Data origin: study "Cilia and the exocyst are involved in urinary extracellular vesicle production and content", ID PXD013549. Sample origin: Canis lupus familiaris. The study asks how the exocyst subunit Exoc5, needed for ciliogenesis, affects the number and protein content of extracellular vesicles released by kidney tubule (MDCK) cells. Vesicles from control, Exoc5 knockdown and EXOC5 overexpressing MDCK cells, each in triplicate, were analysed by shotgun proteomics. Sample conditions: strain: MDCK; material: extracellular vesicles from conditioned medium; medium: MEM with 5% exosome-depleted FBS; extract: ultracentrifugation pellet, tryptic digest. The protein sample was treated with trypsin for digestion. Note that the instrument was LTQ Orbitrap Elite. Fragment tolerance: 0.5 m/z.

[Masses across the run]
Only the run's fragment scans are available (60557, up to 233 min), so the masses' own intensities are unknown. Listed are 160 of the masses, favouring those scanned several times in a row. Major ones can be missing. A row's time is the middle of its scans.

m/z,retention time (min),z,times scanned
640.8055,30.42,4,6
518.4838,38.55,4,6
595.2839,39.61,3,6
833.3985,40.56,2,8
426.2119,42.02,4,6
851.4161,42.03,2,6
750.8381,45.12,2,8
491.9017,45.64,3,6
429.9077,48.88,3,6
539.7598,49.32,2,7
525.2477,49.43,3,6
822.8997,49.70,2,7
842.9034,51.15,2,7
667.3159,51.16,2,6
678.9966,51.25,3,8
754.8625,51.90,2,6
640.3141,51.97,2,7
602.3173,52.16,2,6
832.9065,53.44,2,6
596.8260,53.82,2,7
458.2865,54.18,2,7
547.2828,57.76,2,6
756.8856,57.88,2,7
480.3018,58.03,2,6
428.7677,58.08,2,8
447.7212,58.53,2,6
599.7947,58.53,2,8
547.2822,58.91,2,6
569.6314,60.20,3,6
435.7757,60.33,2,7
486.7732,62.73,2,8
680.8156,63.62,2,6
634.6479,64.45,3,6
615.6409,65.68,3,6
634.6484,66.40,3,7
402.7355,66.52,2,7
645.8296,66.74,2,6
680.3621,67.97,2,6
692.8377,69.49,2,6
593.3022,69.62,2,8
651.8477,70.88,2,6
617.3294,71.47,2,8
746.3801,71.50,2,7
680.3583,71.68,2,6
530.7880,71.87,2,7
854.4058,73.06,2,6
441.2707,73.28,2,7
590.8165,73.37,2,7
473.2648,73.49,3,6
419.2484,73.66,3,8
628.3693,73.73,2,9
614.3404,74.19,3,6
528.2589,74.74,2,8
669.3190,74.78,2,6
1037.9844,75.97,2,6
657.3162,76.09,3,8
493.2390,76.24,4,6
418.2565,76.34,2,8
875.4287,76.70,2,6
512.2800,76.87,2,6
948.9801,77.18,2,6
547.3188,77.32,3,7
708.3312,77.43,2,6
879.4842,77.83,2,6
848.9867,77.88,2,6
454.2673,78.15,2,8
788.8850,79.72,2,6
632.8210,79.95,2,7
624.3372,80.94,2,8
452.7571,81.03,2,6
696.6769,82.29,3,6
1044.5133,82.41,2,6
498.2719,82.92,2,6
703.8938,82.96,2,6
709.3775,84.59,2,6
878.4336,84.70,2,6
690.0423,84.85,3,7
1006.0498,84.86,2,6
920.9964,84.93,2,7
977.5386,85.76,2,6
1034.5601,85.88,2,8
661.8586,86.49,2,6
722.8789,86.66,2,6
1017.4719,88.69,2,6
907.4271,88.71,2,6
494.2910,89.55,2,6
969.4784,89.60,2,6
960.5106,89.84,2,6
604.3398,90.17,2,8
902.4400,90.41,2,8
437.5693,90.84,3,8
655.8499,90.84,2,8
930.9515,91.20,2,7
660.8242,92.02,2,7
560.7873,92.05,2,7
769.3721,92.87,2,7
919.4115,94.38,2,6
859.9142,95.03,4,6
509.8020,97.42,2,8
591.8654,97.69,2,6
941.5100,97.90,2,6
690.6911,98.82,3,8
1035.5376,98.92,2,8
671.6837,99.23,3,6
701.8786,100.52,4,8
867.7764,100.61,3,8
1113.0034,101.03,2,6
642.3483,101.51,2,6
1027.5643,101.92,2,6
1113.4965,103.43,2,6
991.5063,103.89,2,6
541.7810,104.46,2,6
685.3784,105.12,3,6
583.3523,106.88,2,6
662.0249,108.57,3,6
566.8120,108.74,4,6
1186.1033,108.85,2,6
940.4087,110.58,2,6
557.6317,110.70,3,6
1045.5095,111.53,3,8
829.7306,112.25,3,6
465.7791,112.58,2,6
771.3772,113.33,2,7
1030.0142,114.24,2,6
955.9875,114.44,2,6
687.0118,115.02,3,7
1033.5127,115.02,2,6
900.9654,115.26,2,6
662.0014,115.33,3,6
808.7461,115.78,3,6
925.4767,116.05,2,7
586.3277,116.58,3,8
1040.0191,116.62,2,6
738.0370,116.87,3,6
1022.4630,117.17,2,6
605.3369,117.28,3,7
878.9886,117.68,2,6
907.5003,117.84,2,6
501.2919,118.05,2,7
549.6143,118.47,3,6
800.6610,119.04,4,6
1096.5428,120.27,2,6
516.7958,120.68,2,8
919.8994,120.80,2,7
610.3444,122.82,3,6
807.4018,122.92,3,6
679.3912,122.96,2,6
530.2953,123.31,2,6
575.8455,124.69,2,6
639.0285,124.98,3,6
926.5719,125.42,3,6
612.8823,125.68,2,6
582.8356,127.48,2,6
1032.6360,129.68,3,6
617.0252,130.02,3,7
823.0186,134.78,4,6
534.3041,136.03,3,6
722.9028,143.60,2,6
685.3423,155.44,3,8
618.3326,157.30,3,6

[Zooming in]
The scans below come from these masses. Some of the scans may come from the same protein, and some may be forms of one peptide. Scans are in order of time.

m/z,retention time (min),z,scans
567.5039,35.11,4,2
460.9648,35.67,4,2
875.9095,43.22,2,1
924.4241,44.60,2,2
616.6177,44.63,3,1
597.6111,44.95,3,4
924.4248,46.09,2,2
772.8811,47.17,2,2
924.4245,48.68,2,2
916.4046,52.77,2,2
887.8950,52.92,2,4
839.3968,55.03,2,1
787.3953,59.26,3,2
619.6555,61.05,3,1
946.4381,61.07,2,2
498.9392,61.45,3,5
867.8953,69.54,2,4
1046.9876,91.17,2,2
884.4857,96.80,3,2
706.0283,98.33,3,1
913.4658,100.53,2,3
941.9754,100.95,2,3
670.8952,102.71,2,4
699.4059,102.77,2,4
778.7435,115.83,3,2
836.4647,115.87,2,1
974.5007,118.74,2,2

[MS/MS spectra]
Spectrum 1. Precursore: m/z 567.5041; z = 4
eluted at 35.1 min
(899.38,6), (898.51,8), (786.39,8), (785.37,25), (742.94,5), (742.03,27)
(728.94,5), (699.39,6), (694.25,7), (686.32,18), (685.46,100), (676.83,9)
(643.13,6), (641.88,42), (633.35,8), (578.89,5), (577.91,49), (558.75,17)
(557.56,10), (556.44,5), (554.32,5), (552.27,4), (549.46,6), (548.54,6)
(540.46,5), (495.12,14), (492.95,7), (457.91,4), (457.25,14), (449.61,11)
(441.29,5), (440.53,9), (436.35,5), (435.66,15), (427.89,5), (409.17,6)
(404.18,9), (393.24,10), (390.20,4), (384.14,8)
Rank 1: ATGHSGGGC(+57.02)ISQGQSYDTDRGR [very likely, 90%]
Source protein: protein-ribulosamine 3-kinase (FN3KRP, A0A8C0Q634)
Ion assignments:
y10^2: 577.91
y11^2: 641.88
y12^2: 685.46
y12^3: 457.25
y13^2: 742.03
y13^3: 495.12
b9: 785.37
b9^2: 393.24
b10^2: 449.61
b12^2: 557.56
b9 isotope: 786.39

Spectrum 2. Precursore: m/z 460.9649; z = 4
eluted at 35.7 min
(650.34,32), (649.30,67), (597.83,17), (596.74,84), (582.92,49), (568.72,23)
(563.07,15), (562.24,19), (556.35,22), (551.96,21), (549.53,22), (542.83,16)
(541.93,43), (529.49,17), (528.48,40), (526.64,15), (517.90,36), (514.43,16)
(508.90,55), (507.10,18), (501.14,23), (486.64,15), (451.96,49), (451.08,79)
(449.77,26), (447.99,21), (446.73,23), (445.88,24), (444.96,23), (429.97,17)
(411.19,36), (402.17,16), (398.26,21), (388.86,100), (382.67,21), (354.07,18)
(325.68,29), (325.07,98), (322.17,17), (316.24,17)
Rank 1: HRPVC(+57.02)SGTC(+57.02)HPTEFR [near certain, 99%]
Source protein: Kunitz-type protease inhibitor 1 (SPINT1, A0A8C0P693)
Ion assignments:
y2: 322.17
y3: 451.08
y5: 649.30
b9^2: 528.48
b10^2 or y10^2: 596.74

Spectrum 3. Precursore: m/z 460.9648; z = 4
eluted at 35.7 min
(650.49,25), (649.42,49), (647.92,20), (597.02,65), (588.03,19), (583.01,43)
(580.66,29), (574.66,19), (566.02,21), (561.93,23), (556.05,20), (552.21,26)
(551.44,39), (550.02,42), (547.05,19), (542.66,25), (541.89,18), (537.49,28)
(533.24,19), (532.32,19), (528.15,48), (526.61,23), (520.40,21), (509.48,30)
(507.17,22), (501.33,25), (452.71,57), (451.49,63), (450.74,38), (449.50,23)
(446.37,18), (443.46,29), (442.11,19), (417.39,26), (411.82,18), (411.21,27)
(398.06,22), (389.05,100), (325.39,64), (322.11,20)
Same precursor as scan 2 and at about the same time. Shared peaks include scan 2's b9^2, y2 and y5.
Rank 1: HRPVC(+57.02)SGTC(+57.02)HPTEFR [near certain, 99%]
Source protein: Kunitz-type protease inhibitor 1 (SPINT1, A0A8C0P693)
Ion assignments:
y2: 322.11
y5: 649.42
b9^2: 528.15
b10^2: 597.02
b7^2 or y10^3: 398.06
y3 or y11^3: 451.49

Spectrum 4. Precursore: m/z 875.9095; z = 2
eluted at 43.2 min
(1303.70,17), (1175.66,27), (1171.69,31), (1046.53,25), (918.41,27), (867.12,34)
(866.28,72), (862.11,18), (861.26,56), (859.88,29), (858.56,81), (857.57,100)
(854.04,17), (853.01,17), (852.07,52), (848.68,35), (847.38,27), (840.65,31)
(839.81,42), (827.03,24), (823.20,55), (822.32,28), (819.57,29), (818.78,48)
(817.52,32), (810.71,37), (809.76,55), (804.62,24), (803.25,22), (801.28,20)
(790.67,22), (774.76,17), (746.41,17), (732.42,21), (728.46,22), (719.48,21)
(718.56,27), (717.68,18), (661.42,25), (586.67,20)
Rank 1: TQAFQEQGEAGGSSTPR [very likely, 90%]
Source protein: protein-serine/threonine phosphatase (SSH3, A0A8P0NDM7)
Ion assignments:
y7: 661.42
y8: 732.42
y9: 861.26
y10: 918.41
y11: 1046.53
y12: 1175.66
y13: 1303.70
y9 isotope: 862.11

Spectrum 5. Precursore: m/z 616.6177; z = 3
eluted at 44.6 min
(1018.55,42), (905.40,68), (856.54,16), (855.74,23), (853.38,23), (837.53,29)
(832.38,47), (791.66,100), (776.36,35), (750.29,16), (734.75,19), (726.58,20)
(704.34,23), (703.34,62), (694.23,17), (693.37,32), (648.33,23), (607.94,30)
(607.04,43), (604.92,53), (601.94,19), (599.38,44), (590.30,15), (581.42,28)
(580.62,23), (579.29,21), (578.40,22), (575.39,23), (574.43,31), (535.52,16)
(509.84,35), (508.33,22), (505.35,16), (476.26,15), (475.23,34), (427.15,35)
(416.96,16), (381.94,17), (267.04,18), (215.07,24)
Rank 1: HELQANC(+57.02)YEEVK(+57.02)DR [toss-up, 45%]; else HELQANC(+57.02)YEEVKD(+57.02)R [long shot, 25%]
Source protein: Cofilin 1 (CFL1, A0A8C0RK39), if the peptide is right
Ion assignments, assuming the first:
y3: 475.23
y4: 574.43
y5: 703.34
y6: 832.38
y6^2: 416.96
y8^2: 578.40
y11^2: 734.75
y12^2: 791.66
y13^2: 855.74
b2: 267.04
b4: 508.33
b6: 693.37
b7: 853.38
b7^2: 427.15
b13^2: 837.53
b6 isotope: 694.23
y5 isotope: 704.34

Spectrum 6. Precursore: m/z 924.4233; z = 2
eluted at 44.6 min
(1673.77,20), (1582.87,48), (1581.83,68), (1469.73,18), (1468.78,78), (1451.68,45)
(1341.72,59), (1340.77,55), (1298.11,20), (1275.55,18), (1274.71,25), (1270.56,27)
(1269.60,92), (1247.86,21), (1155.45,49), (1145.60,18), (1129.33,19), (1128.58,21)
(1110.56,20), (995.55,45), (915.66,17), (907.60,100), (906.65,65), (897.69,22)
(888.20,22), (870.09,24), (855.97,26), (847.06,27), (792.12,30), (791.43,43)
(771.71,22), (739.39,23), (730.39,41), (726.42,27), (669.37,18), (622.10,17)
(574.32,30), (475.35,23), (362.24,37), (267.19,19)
Rank 1: HELQANC(+57.02)YEEVK(+57.02)DR [toss-up, 45%]; else HELQANC(+57.02)YEEVKD(+57.02)R [long shot, 30%]
Source protein: Cofilin 1 (CFL1, A0A8C0RK39), if the peptide is right
Ion assignments, assuming the first:
y3: 475.35
y4: 574.32
y7: 995.55
y8: 1155.45
y9: 1269.60
y10: 1340.77
y11: 1468.78
y12: 1581.83
y12^2: 791.43
y13^2: 855.97
b2: 267.19
b9: 1145.60
b10: 1274.71
b13: 1673.77
y13-H2O^2: 847.06
b3-H2O: 362.24
b9-NH3: 1128.58
precursor-H2O^2: 915.66
y9 isotope: 1270.56
b10 isotope: 1275.55
y11 isotope: 1469.73
y12 isotope: 1582.87

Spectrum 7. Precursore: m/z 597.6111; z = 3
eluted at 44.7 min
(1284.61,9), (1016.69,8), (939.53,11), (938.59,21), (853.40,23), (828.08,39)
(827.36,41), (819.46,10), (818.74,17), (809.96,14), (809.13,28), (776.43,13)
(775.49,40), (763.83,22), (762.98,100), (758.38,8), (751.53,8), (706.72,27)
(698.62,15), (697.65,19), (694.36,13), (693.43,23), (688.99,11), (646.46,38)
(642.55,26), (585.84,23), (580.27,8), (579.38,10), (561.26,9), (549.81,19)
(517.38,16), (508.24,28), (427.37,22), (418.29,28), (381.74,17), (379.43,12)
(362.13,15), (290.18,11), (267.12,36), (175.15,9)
Rank 1: HELQANC(+57.02)YEEVKDR [near certain, 99%]
Source protein: Cofilin 1 (CFL1, A0A8C0RK39)
Ion assignments:
y1: 175.15
y2: 290.18
y3: 418.29
y4: 517.38
y5: 646.46
y6: 775.49
y7: 938.59
y8^2: 549.81
y10^2: 642.55
y11^2: 706.72
y12^2: 762.98
y13^2: 827.36
b2: 267.12
b4: 508.24
b5: 579.38
b6: 693.43
b7: 853.40
b7^2: 427.37
b12^2: 751.53
b13^2: 809.13
y6-NH3: 758.38
b5-H2O: 561.26
b6 isotope: 694.36
y6 isotope: 776.43
y7 isotope: 939.53

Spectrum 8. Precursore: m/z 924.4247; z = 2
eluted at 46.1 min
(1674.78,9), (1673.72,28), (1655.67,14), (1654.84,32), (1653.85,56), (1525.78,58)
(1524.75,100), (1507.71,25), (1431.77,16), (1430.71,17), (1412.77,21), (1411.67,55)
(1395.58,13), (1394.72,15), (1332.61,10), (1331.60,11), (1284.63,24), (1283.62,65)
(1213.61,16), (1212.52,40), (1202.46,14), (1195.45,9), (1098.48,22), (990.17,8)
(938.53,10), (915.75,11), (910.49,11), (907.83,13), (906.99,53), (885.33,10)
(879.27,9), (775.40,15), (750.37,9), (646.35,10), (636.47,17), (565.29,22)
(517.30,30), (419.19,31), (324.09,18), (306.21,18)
Relative to scan 7, the neutral mass is about 57.02 Da heavier. Recurring here: that scan's y4, y5, y6 and y7. Moved by the same mass: scan 7's b2 to 324.09, b4 to 565.29, b5 to 636.47, b6 to 750.37, b7 to 910.49.
Rank 1: (+57.02)-HELQANC(+57.02)YEEVKDR [likely, 70%]; else H(+57.02)ELQANC(+57.02)YEEVKDR [long shot, 15%]
Source protein: Cofilin 1 (CFL1, A0A8C0RK39)
Ion assignments, assuming the first:
y4: 517.30
y5: 646.35
y6: 775.40
y7: 938.53
y8: 1098.48
y9: 1212.52
y10: 1283.62
y11: 1411.67
y12: 1524.75
y13: 1653.85
b2: 324.09
b4: 565.29
b5: 636.47
b6: 750.37
b7: 910.49
b9: 1202.46
b10: 1331.60
b11: 1430.71
b13: 1673.72
y9-NH3: 1195.45
y11-NH3: 1394.72
y12-NH3: 1507.71
b2-H2O: 306.21
b3-H2O: 419.19
precursor-H2O^2: 915.75
y9 isotope: 1213.61
y10 isotope: 1284.63
b10 isotope: 1332.61
y11-NH3 isotope: 1395.58
y11 isotope: 1412.77
b11 isotope: 1431.77
y12 isotope: 1525.78
y13 isotope: 1654.84
b13 isotope: 1674.78

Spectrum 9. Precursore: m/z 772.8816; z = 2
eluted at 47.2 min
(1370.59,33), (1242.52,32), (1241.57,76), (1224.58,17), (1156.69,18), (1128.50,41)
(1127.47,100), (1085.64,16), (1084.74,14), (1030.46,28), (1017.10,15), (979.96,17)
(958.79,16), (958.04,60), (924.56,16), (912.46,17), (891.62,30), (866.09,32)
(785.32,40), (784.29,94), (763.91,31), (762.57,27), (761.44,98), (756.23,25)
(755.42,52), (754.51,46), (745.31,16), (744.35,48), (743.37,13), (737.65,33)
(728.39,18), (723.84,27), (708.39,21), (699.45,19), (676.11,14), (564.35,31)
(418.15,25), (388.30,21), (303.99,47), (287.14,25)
Rank 1: FRNPPGDQSLEER [near certain, 99%]
Source protein: Cell cycle control protein (TMEM30A, A0A8P0N5R8)
Ion assignments:
y6: 761.44
y9: 1030.46
y10: 1127.47
y10^2: 564.35
y11: 1241.57
y12^2: 699.45
b3: 418.15
b7: 784.29
b8: 912.46
b12: 1370.59
y6-H2O: 743.37
y6-NH3: 744.35
b2-NH3: 287.14
y2 or b2: 303.99
b11-NH3 or y11-NH3: 1224.58
precursor-H2O^2: 763.91
y6-NH3 isotope: 745.31
y6 isotope: 762.57
b7 isotope: 785.32
y10 isotope: 1128.50
y11 isotope: 1242.52

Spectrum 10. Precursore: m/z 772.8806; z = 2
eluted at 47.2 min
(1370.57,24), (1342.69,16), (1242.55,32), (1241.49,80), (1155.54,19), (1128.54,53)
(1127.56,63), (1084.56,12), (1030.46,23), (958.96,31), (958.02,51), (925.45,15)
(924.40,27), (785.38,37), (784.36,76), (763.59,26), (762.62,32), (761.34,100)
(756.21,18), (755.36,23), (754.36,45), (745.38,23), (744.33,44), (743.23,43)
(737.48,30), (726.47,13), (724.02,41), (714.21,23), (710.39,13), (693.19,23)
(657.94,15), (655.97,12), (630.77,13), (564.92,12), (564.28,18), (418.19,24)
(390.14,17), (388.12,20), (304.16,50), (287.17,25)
Same precursor as scan 9 and at about the same time. Shared peaks include scan 9's b3, b7, b12, y6, y9, y10, y10^2 and y11.
Rank 1: FRNPPGDQSLEER [near certain, 98%]
Source protein: Cell cycle control protein (TMEM30A, A0A8P0N5R8)
Ion assignments:
y6: 761.34
y9: 1030.46
y10: 1127.56
y10^2: 564.28
y11: 1241.49
b3: 418.19
b7: 784.36
b12: 1370.57
y6-NH3: 744.33
b2-NH3: 287.17
a3: 390.14
a10: 1084.56
y2 or b2: 304.16
y6-NH3 isotope: 745.38
b7 isotope: 785.38
y10 isotope: 1128.54
y11 isotope: 1242.55

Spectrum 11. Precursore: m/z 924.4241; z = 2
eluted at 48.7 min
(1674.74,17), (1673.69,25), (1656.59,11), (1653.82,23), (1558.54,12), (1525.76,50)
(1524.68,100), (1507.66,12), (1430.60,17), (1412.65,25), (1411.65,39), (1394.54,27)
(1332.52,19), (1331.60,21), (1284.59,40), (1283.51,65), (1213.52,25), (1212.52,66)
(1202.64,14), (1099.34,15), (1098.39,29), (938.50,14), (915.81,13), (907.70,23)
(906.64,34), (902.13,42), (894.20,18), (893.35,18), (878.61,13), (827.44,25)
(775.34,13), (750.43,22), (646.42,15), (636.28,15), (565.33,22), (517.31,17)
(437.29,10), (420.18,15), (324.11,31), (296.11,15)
Relative to scan 7, this peptide measures about 57.02 Da heavier. Recurring here: that scan's y4, y5, y6, y7 and y13^2. Moved by the same mass: scan 7's b2 to 324.11, b4 to 565.33, b5 to 636.28, b6 to 750.43.
Rank 1: (+57.02)-HELQANC(+57.02)YEEVKDR [very likely, 85%]; else H(+57.02)ELQANC(+57.02)YEEVKDR [long shot, 5%]
Source protein: Cofilin 1 (CFL1, A0A8C0RK39)
Ion assignments, assuming the first:
y4: 517.31
y5: 646.42
y6: 775.34
y7: 938.50
y8: 1098.39
y9: 1212.52
y10: 1283.51
y11: 1411.65
y12: 1524.68
y13: 1653.82
y13^2: 827.44
b2: 324.11
b3: 437.29
b4: 565.33
b5: 636.28
b6: 750.43
b10: 1331.60
b11: 1430.60
b13: 1673.69
y11-NH3: 1394.54
y12-NH3: 1507.66
b3-NH3: 420.18
b7-NH3: 893.35
a2: 296.11
y8 isotope: 1099.34
y9 isotope: 1213.52
y10 isotope: 1284.59
b10 isotope: 1332.52
y11 isotope: 1412.65
y12 isotope: 1525.76
b13 isotope: 1674.74

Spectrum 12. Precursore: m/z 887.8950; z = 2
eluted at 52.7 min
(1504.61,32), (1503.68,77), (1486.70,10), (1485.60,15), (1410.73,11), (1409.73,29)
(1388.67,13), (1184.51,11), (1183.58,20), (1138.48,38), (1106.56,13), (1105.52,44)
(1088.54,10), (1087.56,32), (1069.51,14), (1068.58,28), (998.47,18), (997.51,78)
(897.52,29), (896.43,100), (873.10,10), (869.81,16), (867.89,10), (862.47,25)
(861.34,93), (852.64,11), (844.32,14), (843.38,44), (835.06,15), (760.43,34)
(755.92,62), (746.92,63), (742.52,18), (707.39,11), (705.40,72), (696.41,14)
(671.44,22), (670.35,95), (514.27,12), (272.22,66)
Rank 1: YTTPEDATPEPGEDPR [near certain, 99%]
Source protein: Guanine nucleotide-binding protein G(s) subunit alpha (GNAS, P63091)
Ion assignments:
y2: 272.22
y6: 670.35
y8: 896.43
y9: 997.51
y10: 1068.58
y11: 1183.58
y13: 1409.73
y13^2: 705.40
y14^2: 755.92
b6: 707.39
b10: 1105.52
b13: 1388.67
b14: 1503.68
y13-H2O^2: 696.41
b7-H2O: 760.43
b8-H2O: 861.34
b10-H2O: 1087.56
b14-H2O: 1485.60
y6 isotope: 671.44
b8-H2O isotope: 862.47
y8 isotope: 897.52
y9 isotope: 998.47
y10 isotope: 1069.51
b10-H2O isotope: 1088.54
b10 isotope: 1106.56
y13 isotope: 1410.73
b14-H2O isotope: 1486.70
b14 isotope: 1504.61

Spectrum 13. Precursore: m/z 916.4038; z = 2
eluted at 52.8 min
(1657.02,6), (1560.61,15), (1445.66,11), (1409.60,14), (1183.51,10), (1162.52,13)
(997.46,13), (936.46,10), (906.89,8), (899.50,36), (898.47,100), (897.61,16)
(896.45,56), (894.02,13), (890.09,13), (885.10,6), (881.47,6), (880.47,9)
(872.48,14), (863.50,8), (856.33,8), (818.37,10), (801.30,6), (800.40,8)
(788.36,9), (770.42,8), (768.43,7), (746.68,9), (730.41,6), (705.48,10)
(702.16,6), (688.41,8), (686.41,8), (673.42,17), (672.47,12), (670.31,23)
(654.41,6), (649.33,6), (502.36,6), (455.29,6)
Rank 1: (+57.02)-YTTPEDATPEPGEDPR [long shot, 35%]
Source protein: Guanine nucleotide-binding protein G(s) subunit alpha (GNAS, P63091), if the peptide is right
Ion assignments:
y6: 670.31
y8: 896.45
y9: 997.46
y11: 1183.51
y13: 1409.60
y13^2: 705.48
b5: 649.33
b8: 936.46
b10: 1162.52
b13: 1445.66
b14: 1560.61
b4-H2O: 502.36
b7-NH3: 818.37
y8 isotope: 897.61

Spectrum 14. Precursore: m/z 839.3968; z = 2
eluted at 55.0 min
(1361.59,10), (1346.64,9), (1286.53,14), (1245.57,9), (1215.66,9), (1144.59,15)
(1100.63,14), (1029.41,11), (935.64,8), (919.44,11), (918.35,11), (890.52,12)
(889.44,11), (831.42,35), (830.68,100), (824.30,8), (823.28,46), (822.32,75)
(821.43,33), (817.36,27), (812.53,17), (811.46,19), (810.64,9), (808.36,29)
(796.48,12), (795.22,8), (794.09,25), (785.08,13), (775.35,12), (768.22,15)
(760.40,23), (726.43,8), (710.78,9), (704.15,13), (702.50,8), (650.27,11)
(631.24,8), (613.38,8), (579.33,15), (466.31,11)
Rank 1: RC(+57.02)NTQEELLAAGC(+57.02)R [very likely, 90%]
Source protein: Integrin beta (ITGB4, A0A8C0M6I2)
Ion assignments:
y7: 760.40
y8: 889.44
y12: 1361.59
b7: 918.35
b9: 1144.59
b10: 1215.66
b11: 1286.53
precursor-H2O^2: 830.68

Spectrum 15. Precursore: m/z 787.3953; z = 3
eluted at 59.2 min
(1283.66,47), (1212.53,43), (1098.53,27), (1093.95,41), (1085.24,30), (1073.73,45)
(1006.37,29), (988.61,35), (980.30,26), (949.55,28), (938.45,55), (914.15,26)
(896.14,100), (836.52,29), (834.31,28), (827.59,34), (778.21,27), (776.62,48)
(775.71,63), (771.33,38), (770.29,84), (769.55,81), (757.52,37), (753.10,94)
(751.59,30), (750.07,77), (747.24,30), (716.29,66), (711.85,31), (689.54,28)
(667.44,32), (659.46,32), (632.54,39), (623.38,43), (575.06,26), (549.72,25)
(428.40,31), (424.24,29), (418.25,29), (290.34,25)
Relative to scan 11, this peptide measures about 512.33 Da heavier. Recurring here: that scan's y6, y7, y8, y9, y10 and y13^2. Shifted by that mass: scan 11's b2 to 836.52 (b7 here), b3 to 949.55 (b8 here).
Rank 1: LTGIK(+57.02)HELQANC(+57.02)YEEVKDR [toss-up, 55%]; else (+57.02)-LTGIKHELQANC(+57.02)YEEVKDR [long shot, 20%]; else LTGIKH(+57.02)ELQANC(+57.02)YEEVKDR [long shot, 10%]
Source protein: Cofilin 1 (CFL1, A0A8C0RK39)
Ion assignments, assuming the first:
y2: 290.34
y3: 418.25
y6: 775.71
y7: 938.45
y8: 1098.53
y8^2: 549.72
y9: 1212.53
y10: 1283.66
y13^2: 827.59
y14^2: 896.14
y15^2: 988.61
y15^3: 659.46
y17^2: 1073.73
y17^3: 716.29
y18^3: 750.07
b7: 836.52
b8: 949.55
b10^2: 575.06
b12^2: 711.85
b18^2: 1093.95
b6-H2O: 689.54

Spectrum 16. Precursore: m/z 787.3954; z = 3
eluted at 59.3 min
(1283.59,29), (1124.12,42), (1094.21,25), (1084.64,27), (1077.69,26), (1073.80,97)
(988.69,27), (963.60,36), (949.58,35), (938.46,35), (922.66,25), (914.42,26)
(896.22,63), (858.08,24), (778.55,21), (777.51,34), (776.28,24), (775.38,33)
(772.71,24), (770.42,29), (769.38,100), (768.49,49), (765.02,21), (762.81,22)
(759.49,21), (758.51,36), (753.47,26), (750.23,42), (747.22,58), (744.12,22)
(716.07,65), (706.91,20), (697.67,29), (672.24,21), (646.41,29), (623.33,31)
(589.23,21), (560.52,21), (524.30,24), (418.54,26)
Compared with scan 11, this peptide measures about 512.33 Da heavier. Recurring here: scan 11's y5, y6, y7 and y10. Moved by the same mass: scan 11's b3 to 949.58 (b8 here), b4 to 1077.69 (b9 here).
Rank 1: LTGIK(+57.02)HELQANC(+57.02)YEEVKDR [likely, 65%]; else LTGIKH(+57.02)ELQANC(+57.02)YEEVKDR [long shot, 15%]; else LTGIKHE(+57.02)LQANC(+57.02)YEEVKDR [long shot, 5%]
Source protein: Cofilin 1 (CFL1, A0A8C0RK39)
Ion assignments, assuming the first:
y5: 646.41
y6: 775.38
y7: 938.46
y10: 1283.59
y12^2: 762.81
y14^2: 896.22
y15^2: 988.69
y17^2: 1073.80
y17^3: 716.07
y18^2: 1124.12
b8: 949.58
b9: 1077.69
b14^2: 858.08
b15^2: 922.66
b18-H2O^2: 1084.64

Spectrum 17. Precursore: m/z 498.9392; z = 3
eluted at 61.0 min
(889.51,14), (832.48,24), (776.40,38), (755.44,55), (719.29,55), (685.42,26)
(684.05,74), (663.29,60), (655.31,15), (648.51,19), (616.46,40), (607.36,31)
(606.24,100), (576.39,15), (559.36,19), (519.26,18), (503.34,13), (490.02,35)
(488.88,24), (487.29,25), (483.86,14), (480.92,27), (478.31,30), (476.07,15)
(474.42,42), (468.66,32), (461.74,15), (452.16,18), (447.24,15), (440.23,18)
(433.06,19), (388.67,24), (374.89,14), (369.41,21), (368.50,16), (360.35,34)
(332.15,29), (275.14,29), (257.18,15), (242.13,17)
Rank 1: KAVLFC(+57.02)LSED(+57.02)KK [toss-up, 45%]; else KAVLFC(+57.02)LSEDK(+57.02)K [long shot, 15%]; else KAVLFC(+57.02)LSE(+57.02)DKK [long shot, 5%]; else (+57.02)-KAVLFC(+57.02)LSEDKK [long shot, 5%]
Source protein: Cofilin 1 (CFL1, A0A8C0RK39), if the peptide is right
Ion assignments, assuming the first:
y2: 275.14
y3: 447.24
y4: 576.39
y5: 663.29
y5^2: 332.15
y6: 776.40
y6^2: 388.67
y7^2: 468.66
y10^2: 648.51
y11^2: 684.05
b5: 559.36
b6: 719.29
b6^2: 360.35
b7: 832.48
y2-H2O: 257.18

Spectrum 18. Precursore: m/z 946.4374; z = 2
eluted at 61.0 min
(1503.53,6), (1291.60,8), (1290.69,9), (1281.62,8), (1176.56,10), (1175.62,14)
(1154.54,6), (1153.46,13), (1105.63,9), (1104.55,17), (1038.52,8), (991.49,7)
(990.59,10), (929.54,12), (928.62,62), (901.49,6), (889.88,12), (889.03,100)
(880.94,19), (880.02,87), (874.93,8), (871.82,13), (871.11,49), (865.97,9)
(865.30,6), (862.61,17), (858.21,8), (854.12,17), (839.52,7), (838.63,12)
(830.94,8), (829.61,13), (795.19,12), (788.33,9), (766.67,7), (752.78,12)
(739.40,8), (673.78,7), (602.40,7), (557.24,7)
Rank 1: VSSDNVADLHDKYSGSTP [near certain, 99%]
Source protein: Proteasome subunit beta (PSMB5, A0A8C0RVG6)
Ion assignments:
y7: 739.40
y10: 1104.55
y12: 1290.69
b6: 602.40
b8: 788.33
b9: 901.49
b10: 1038.52
b11: 1153.46
b12: 1281.62
b16^2: 838.63
b17^2: 889.03
b17-H2O^2: 880.02
y10 isotope: 1105.63
b11 isotope: 1154.54
y12 isotope: 1291.60

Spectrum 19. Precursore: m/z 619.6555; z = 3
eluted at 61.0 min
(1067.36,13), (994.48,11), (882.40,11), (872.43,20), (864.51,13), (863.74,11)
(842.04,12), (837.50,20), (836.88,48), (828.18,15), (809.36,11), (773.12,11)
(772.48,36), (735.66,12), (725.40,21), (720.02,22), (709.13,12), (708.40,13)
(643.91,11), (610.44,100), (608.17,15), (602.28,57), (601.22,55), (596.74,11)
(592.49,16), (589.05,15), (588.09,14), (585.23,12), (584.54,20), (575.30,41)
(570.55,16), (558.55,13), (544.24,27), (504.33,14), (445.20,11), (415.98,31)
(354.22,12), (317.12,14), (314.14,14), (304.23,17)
Rank 1: IAEQERTQEDLQQLR [near certain, 99%]
Source protein: Actin cross-linking family 7 (MACF1, A0A8C0TGK1)
Ion assignments:
y3: 415.98
y4: 544.24
y10^2: 643.91
y11^2: 708.40
y13^2: 836.88
y13^3: 558.55
y14^2: 872.43
b3: 314.14
b10^2: 601.22
b14^2: 842.04
y6 or y12^2: 772.48

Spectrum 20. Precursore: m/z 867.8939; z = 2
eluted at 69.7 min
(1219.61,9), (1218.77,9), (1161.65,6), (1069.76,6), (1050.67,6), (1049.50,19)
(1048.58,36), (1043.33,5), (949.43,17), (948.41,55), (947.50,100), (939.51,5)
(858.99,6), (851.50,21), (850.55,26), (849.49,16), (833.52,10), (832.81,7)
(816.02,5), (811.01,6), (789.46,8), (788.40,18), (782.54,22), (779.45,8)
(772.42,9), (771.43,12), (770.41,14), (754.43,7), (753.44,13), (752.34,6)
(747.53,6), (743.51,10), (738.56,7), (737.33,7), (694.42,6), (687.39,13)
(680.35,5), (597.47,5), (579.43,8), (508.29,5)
Rank 1: LENC(+57.02)GLTPASC(+57.02)EDLR [near certain, 99%]
Source protein: Ribonuclease/angiogenin inhibitor 1 (RNH1, A0A8C0TL53)
Ion assignments:
y6: 779.45
y7: 850.55
y8: 947.50
y9: 1048.58
y10: 1161.65
y11: 1218.77
b6: 687.39
b7: 788.40
y7-NH3: 833.52
b7-H2O: 770.41
b9-NH3: 939.51
precursor-H2O^2: 858.99
b7 isotope: 789.46
y8 isotope: 948.41
y9 isotope: 1049.50

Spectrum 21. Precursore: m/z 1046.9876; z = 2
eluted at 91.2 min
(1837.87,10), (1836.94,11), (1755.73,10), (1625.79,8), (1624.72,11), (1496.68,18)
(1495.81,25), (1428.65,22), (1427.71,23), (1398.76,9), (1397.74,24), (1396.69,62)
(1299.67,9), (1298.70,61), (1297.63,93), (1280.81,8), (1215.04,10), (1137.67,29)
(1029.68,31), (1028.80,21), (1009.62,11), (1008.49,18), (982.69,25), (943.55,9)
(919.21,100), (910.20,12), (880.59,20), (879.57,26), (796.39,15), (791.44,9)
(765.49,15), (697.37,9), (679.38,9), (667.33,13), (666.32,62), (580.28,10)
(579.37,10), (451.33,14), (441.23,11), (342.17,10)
Rank 1: AGGAPDEVVC(+57.02)EENVSQIYR [near certain, 99%]
Source protein: Tubulin-specific chaperone D (TBCD, A0A8C0NW79)
Ion assignments:
y3: 451.33
y4: 579.37
y5: 666.32
y6: 765.49
y7: 879.57
y8: 1008.49
y9: 1137.67
y10: 1297.63
y11: 1396.69
y12: 1495.81
y15: 1836.94
y15^2: 919.21
b8: 697.37
b9: 796.39
b14: 1427.71
b17: 1755.73
y15-H2O^2: 910.20
b7-H2O: 580.28
b8-H2O: 679.38
a6: 441.23
y13 or b16-H2O: 1624.72
y5 isotope: 667.33
y8 isotope: 1009.62
y10 isotope: 1298.70
y11 isotope: 1397.74
b14 isotope: 1428.65
y15 isotope: 1837.87

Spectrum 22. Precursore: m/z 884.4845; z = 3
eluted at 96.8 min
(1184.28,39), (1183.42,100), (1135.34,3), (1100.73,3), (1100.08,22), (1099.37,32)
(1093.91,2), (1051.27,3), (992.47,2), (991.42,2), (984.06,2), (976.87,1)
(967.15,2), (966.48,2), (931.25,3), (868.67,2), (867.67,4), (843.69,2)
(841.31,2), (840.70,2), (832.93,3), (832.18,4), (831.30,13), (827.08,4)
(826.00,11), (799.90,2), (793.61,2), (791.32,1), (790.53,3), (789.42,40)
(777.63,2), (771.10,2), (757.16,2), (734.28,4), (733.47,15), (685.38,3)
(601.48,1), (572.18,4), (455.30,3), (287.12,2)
Rank 1: SAQPAPPAAAEPPKPFPAAAVLPTGAAR [very likely, 90%]
Source protein: VPS37D subunit of ESCRT-I (VPS37D, A0A8C0S8R6)
Ion assignments:
y6: 572.18
y7: 685.38
y17^2: 831.30
y19^2: 931.25
y23^2: 1099.37
y25^2: 1183.42
y25^3: 789.42
b5: 455.30
b11: 991.42
y26-H2O^3: 826.00
y23^3 or y15^2: 733.47

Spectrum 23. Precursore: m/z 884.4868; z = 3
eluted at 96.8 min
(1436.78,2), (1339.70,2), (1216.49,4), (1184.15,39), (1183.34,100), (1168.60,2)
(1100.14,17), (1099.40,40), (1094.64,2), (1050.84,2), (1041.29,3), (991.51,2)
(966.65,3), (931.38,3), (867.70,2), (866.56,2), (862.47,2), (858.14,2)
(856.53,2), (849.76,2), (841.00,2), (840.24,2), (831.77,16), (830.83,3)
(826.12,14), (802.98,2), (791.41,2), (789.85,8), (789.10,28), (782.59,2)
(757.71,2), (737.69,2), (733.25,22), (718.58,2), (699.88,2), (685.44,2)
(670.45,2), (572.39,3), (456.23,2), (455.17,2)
The same precursor as scan 22 and at about the same time. The peaks in common include scan 22's b5, y6, y17^2, y19^2, y23^2, y25^2 and y25^3.
Rank 1: SAQPAPPAAAEPPKPFPAAAVLPTGAAR [very likely, 90%]
Source protein: VPS37D subunit of ESCRT-I (VPS37D, A0A8C0S8R6)
Ion assignments:
y6: 572.39
y16^2: 782.59
y17^2: 830.83
y19^2: 931.38
y20^2: 966.65
y23^2: 1099.40
y23^3: 733.25
y25^2: 1183.34
y25^3: 789.10
b5: 455.17
b9: 791.41
y26-H2O^3 or y26-NH3^3: 826.12

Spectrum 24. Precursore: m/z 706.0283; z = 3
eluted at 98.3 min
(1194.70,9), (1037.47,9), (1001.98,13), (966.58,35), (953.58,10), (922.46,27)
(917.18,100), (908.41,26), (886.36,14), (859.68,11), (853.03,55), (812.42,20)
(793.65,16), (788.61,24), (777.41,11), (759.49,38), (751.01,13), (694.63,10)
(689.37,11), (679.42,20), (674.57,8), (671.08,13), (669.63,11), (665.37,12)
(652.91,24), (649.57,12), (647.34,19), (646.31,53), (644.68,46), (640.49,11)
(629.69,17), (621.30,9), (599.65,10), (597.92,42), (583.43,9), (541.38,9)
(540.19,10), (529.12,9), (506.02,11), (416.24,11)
Rank 1: LAVQEDRPVADYLDDAAVR [near certain, 99%]
Source protein: Tubulin-specific chaperone D (TBCD, A0A8C0NW79)
Ion assignments:
y4: 416.24
y6: 646.31
y7: 759.49
y8: 922.46
y9: 1037.47
y12^2: 652.91
y14^2: 788.61
y15^2: 853.03
y16^2: 917.18
y17^2: 966.58
y17^3: 644.68
y18^2: 1001.98
b7: 812.42
b10^2: 540.19
b11: 1194.70
b11^2: 597.92
b12^2: 679.42
b14^2: 793.65
b16^2: 886.36
y6 isotope: 647.34

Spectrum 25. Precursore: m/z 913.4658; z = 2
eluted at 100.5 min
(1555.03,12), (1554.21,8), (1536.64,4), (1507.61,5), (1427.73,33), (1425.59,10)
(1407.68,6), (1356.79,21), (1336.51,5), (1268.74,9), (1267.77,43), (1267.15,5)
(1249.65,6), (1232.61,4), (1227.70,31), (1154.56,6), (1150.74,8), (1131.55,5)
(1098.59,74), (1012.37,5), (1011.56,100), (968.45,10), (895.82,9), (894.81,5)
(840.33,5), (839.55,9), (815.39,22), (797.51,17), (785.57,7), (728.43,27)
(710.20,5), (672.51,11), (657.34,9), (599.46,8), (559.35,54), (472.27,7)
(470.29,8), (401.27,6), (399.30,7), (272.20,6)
Rank 1: ADLVAEESPELLSAEPR [near certain, 99%]
Source protein: Zinc transporter ZIP4 (SLC39A4, A0A8I3NBJ5)
Ion assignments:
y3: 401.27
y4: 472.27
y5: 559.35
y6: 672.51
y7: 785.57
y9: 1011.56
y10: 1098.59
y11: 1227.70
y12: 1356.79
y13: 1427.73
b4: 399.30
b5: 470.29
b6: 599.46
b7: 728.43
b8: 815.39
b11: 1154.56
b12: 1267.77
b14: 1425.59
b15: 1555.03
b8-H2O: 797.51
b12-H2O: 1249.65
b14-H2O: 1407.68
b15-H2O: 1536.64
y9 isotope: 1012.37
b12 isotope: 1268.74

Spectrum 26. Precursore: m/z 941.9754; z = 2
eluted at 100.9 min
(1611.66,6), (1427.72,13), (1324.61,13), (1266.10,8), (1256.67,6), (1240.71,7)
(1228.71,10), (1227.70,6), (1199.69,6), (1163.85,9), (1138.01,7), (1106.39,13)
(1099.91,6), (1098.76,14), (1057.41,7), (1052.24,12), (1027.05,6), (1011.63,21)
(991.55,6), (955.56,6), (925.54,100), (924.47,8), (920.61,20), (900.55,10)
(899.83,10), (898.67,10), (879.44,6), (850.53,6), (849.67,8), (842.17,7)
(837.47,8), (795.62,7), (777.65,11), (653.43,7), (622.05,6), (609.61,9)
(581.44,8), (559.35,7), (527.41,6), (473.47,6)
Rank 1: (+57.02)-ADLVAEESPELLSAEPR [long shot, 35%]
Source protein: Zinc transporter ZIP4 (SLC39A4, A0A8I3NBJ5), if the peptide is right
Ion assignments:
y5: 559.35
y9: 1011.63
y11: 1227.70
y13: 1427.72
b5: 527.41
b12: 1324.61
b15: 1611.66
y10 or b10: 1098.76

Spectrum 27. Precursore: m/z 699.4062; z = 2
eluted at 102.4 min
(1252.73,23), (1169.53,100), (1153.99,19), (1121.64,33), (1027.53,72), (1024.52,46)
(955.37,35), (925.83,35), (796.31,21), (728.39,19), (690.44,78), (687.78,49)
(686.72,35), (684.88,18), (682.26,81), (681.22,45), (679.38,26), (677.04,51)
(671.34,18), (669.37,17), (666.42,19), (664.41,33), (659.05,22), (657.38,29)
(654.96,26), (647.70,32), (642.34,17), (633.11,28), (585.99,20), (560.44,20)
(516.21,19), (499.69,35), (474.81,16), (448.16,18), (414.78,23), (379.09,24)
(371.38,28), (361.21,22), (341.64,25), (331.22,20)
Rank 1: no reliable match

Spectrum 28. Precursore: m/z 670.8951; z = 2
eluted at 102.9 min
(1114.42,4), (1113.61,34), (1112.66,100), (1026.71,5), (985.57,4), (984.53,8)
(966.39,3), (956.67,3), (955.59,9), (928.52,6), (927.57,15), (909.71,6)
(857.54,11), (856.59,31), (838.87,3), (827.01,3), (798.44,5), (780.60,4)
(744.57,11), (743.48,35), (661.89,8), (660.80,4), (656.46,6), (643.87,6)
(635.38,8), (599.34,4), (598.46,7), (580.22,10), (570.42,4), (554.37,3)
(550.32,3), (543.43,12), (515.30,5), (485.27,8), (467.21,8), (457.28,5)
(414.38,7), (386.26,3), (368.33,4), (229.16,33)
Rank 1: LGGSAVISLEGKPL [near certain, 99%]
Source protein: Cofilin 1 (CFL1, A0A8C0RK39)
Ion assignments:
y2: 229.16
y4: 414.38
y5: 543.43
y6: 656.46
y7: 743.48
y8: 856.59
y9: 955.59
y10: 1026.71
b5: 386.26
b6: 485.27
b7: 598.46
b9: 798.44
b10: 927.57
b11: 984.53
b12: 1112.66
b5-H2O: 368.33
b6-H2O: 467.21
b9-H2O: 780.60
a6: 457.28
a7: 570.42
precursor-H2O^2: 661.89
b7 isotope: 599.34
y7 isotope: 744.57
y8 isotope: 857.54
b10 isotope: 928.52
b11 isotope: 985.57

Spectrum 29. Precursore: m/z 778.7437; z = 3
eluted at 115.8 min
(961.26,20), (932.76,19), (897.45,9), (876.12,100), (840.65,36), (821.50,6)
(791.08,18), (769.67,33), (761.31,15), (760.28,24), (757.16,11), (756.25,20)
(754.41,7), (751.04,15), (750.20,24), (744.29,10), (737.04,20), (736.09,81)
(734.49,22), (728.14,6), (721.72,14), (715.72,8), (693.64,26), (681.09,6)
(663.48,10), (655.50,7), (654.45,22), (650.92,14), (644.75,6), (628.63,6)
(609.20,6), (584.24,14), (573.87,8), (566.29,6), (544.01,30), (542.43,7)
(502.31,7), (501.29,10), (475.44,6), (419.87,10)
Rank 1: LGDQGIAVLC(+57.02)PSLLHPSC(+57.02)QIR [near certain, 99%]
Source protein: Ribonuclease/angiogenin inhibitor 1 (RNH1, A0A8C0TL53)
Ion assignments:
y6: 760.28
y7: 897.45
y11^2: 654.45
y12^2: 734.49
y13^2: 791.08
y14^2: 840.65
y15^2: 876.12
y16^2: 932.76
y17^2: 961.26
b6: 584.24
b8: 754.41
b6-H2O: 566.29
y6 isotope: 761.31

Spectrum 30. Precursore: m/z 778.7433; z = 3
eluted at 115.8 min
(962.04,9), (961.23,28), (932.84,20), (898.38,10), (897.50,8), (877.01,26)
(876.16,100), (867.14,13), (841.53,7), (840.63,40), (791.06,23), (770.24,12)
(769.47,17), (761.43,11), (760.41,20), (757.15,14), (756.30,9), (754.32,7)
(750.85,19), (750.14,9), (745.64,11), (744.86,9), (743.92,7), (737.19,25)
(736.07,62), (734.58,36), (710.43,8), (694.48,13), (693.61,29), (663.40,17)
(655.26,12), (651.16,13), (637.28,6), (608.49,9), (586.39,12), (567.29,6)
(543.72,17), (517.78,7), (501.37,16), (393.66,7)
The same precursor as scan 29 and at about the same time. Shared peaks include that scan's y6, y7, y12^2, y13^2, y14^2, y15^2, y16^2 and y17^2.
Rank 1: LGDQGIAVLC(+57.02)PSLLHPSC(+57.02)QIR [very likely, 90%]
Source protein: Ribonuclease/angiogenin inhibitor 1 (RNH1, A0A8C0TL53)
Ion assignments:
y5: 663.40
y6: 760.41
y7: 897.50
y12^2: 734.58
y13^2: 791.06
y14^2: 840.63
y15^2: 876.16
y16^2: 932.84
y17^2: 961.23
b7: 655.26
b8: 754.32
b6-NH3: 567.29
b7-H2O: 637.28
b14-H2O^2: 710.43
y6 isotope: 761.43

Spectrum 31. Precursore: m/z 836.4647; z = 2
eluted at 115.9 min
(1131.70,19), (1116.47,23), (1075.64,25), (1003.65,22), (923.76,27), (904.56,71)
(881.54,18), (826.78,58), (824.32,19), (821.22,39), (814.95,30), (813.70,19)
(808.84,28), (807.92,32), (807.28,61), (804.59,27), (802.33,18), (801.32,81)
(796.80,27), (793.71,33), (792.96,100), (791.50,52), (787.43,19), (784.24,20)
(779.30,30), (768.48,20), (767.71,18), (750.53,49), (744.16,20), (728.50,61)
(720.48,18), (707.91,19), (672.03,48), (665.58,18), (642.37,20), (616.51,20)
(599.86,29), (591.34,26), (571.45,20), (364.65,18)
Rank 1: AILDQQVLAEELTTK [near certain, 99%]
Source protein: Actin cross-linking family 7 (MACF1, A0A8C0TGK1)
Ion assignments:
y5: 591.34
y6: 720.48
y7: 791.50
y8: 904.56
y9: 1003.65
y10: 1131.70
y14^2: 801.32
b7: 768.48
b8: 881.54
b7-H2O: 750.53

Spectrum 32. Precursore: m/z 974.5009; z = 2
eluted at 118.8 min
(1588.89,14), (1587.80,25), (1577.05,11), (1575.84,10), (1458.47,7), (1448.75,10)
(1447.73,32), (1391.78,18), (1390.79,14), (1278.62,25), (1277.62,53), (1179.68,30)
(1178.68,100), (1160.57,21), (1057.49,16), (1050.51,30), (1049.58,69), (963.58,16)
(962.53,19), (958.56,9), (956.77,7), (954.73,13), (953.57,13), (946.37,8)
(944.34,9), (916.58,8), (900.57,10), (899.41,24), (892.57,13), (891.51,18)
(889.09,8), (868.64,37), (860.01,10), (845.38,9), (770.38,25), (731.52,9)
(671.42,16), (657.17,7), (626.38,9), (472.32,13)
Rank 1: VLC(+57.02)QGLVESAC(+57.02)QLETLK [near certain, 99%]
Source protein: Ribonuclease/angiogenin inhibitor 1 (RNH1, A0A8C0TL53)
Ion assignments:
y6: 731.52
y7: 891.51
y8: 962.53
y9: 1049.58
y10: 1178.68
y11: 1277.62
y12: 1390.79
y13: 1447.73
y14: 1575.84
y15^2: 868.64
b6: 671.42
b7: 770.38
b8: 899.41
b10: 1057.49
b14: 1587.80
y4-H2O: 472.32
y10-H2O: 1160.57
a9: 958.56
y7 isotope: 892.57
b8 isotope: 900.57
y9 isotope: 1050.51
y10 isotope: 1179.68
y11 isotope: 1278.62
y13 isotope: 1448.75
b14 isotope: 1588.89

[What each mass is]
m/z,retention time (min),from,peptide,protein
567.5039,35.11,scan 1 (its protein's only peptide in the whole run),ATGHSGGGC(+57.02)ISQGQSYDTDRGR,FN3KRP (rests on one peptide)
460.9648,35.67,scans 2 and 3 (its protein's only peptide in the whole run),HRPVC(+57.02)SGTC(+57.02)HPTEFR,SPINT1 (rests on one peptide)
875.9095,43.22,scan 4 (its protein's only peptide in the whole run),TQAFQEQGEAGGSSTPR,SSH3 (rests on one peptide)
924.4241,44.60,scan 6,HELQANC(+57.02)YEEVK(+57.02)DR (only a guess),"CFL1, if the peptide is right"
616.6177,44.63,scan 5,HELQANC(+57.02)YEEVK(+57.02)DR (only a guess),"CFL1, if the peptide is right"
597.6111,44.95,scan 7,HELQANC(+57.02)YEEVKDR,CFL1
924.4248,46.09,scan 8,(+57.02)-HELQANC(+57.02)YEEVKDR (site uncertain),CFL1
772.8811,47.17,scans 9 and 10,FRNPPGDQSLEER,TMEM30A
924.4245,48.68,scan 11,(+57.02)-HELQANC(+57.02)YEEVKDR (site uncertain),CFL1
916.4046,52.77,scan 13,(+57.02)-YTTPEDATPEPGEDPR (only a guess),"GNAS, if the peptide is right"
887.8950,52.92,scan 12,YTTPEDATPEPGEDPR,GNAS
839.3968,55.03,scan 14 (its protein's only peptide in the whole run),RC(+57.02)NTQEELLAAGC(+57.02)R,ITGB4 (rests on one peptide)
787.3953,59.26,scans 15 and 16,LTGIK(+57.02)HELQANC(+57.02)YEEVKDR (site uncertain),CFL1
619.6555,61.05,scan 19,IAEQERTQEDLQQLR,MACF1
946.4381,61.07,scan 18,VSSDNVADLHDKYSGSTP,PSMB5
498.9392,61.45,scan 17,KAVLFC(+57.02)LSED(+57.02)KK (only a guess),"CFL1, if the peptide is right"
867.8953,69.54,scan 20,LENC(+57.02)GLTPASC(+57.02)EDLR,RNH1
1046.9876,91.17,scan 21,AGGAPDEVVC(+57.02)EENVSQIYR,TBCD
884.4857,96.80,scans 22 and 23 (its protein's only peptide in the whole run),SAQPAPPAAAEPPKPFPAAAVLPTGAAR,VPS37D (rests on one peptide)
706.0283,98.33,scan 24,LAVQEDRPVADYLDDAAVR,TBCD
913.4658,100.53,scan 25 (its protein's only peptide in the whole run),ADLVAEESPELLSAEPR,SLC39A4 (rests on one peptide)
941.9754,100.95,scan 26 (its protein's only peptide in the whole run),(+57.02)-ADLVAEESPELLSAEPR (only a guess),"SLC39A4, if the peptide is right (rests on one peptide)"
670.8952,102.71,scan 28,LGGSAVISLEGKPL,CFL1
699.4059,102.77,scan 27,unknown,-
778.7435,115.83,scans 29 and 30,LGDQGIAVLC(+57.02)PSLLHPSC(+57.02)QIR,RNH1
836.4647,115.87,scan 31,AILDQQVLAEELTTK,MACF1
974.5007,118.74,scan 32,VLC(+57.02)QGLVESAC(+57.02)QLETLK,RNH1

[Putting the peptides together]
- Scans 7, 8, 11, 15, 16 and 28: 3 peptides of Cofilin 1 (CFL1, A0A8C0RK39). These scans cover residues 162-180 and 187-200 of its 200 residues. Scans 5, 6 and 17 may belong here too.
- Scans 19 and 31: 2 peptides of Actin cross-linking family 7 (MACF1, A0A8C0TGK1). These scans cover residues 1241-1255 and 1613-1627 of its 7652 residues.
- Scans 20, 29, 30 and 32: 3 peptides of Ribonuclease/angiogenin inhibitor 1 (RNH1, A0A8C0TL53). These scans cover residues 293-324 and 343-363 of its 565 residues.
- Scans 21 and 24: 2 peptides of Tubulin-specific chaperone D (TBCD, A0A8C0NW79). These scans cover residues 637-655 and 987-1005 of its 1366 residues.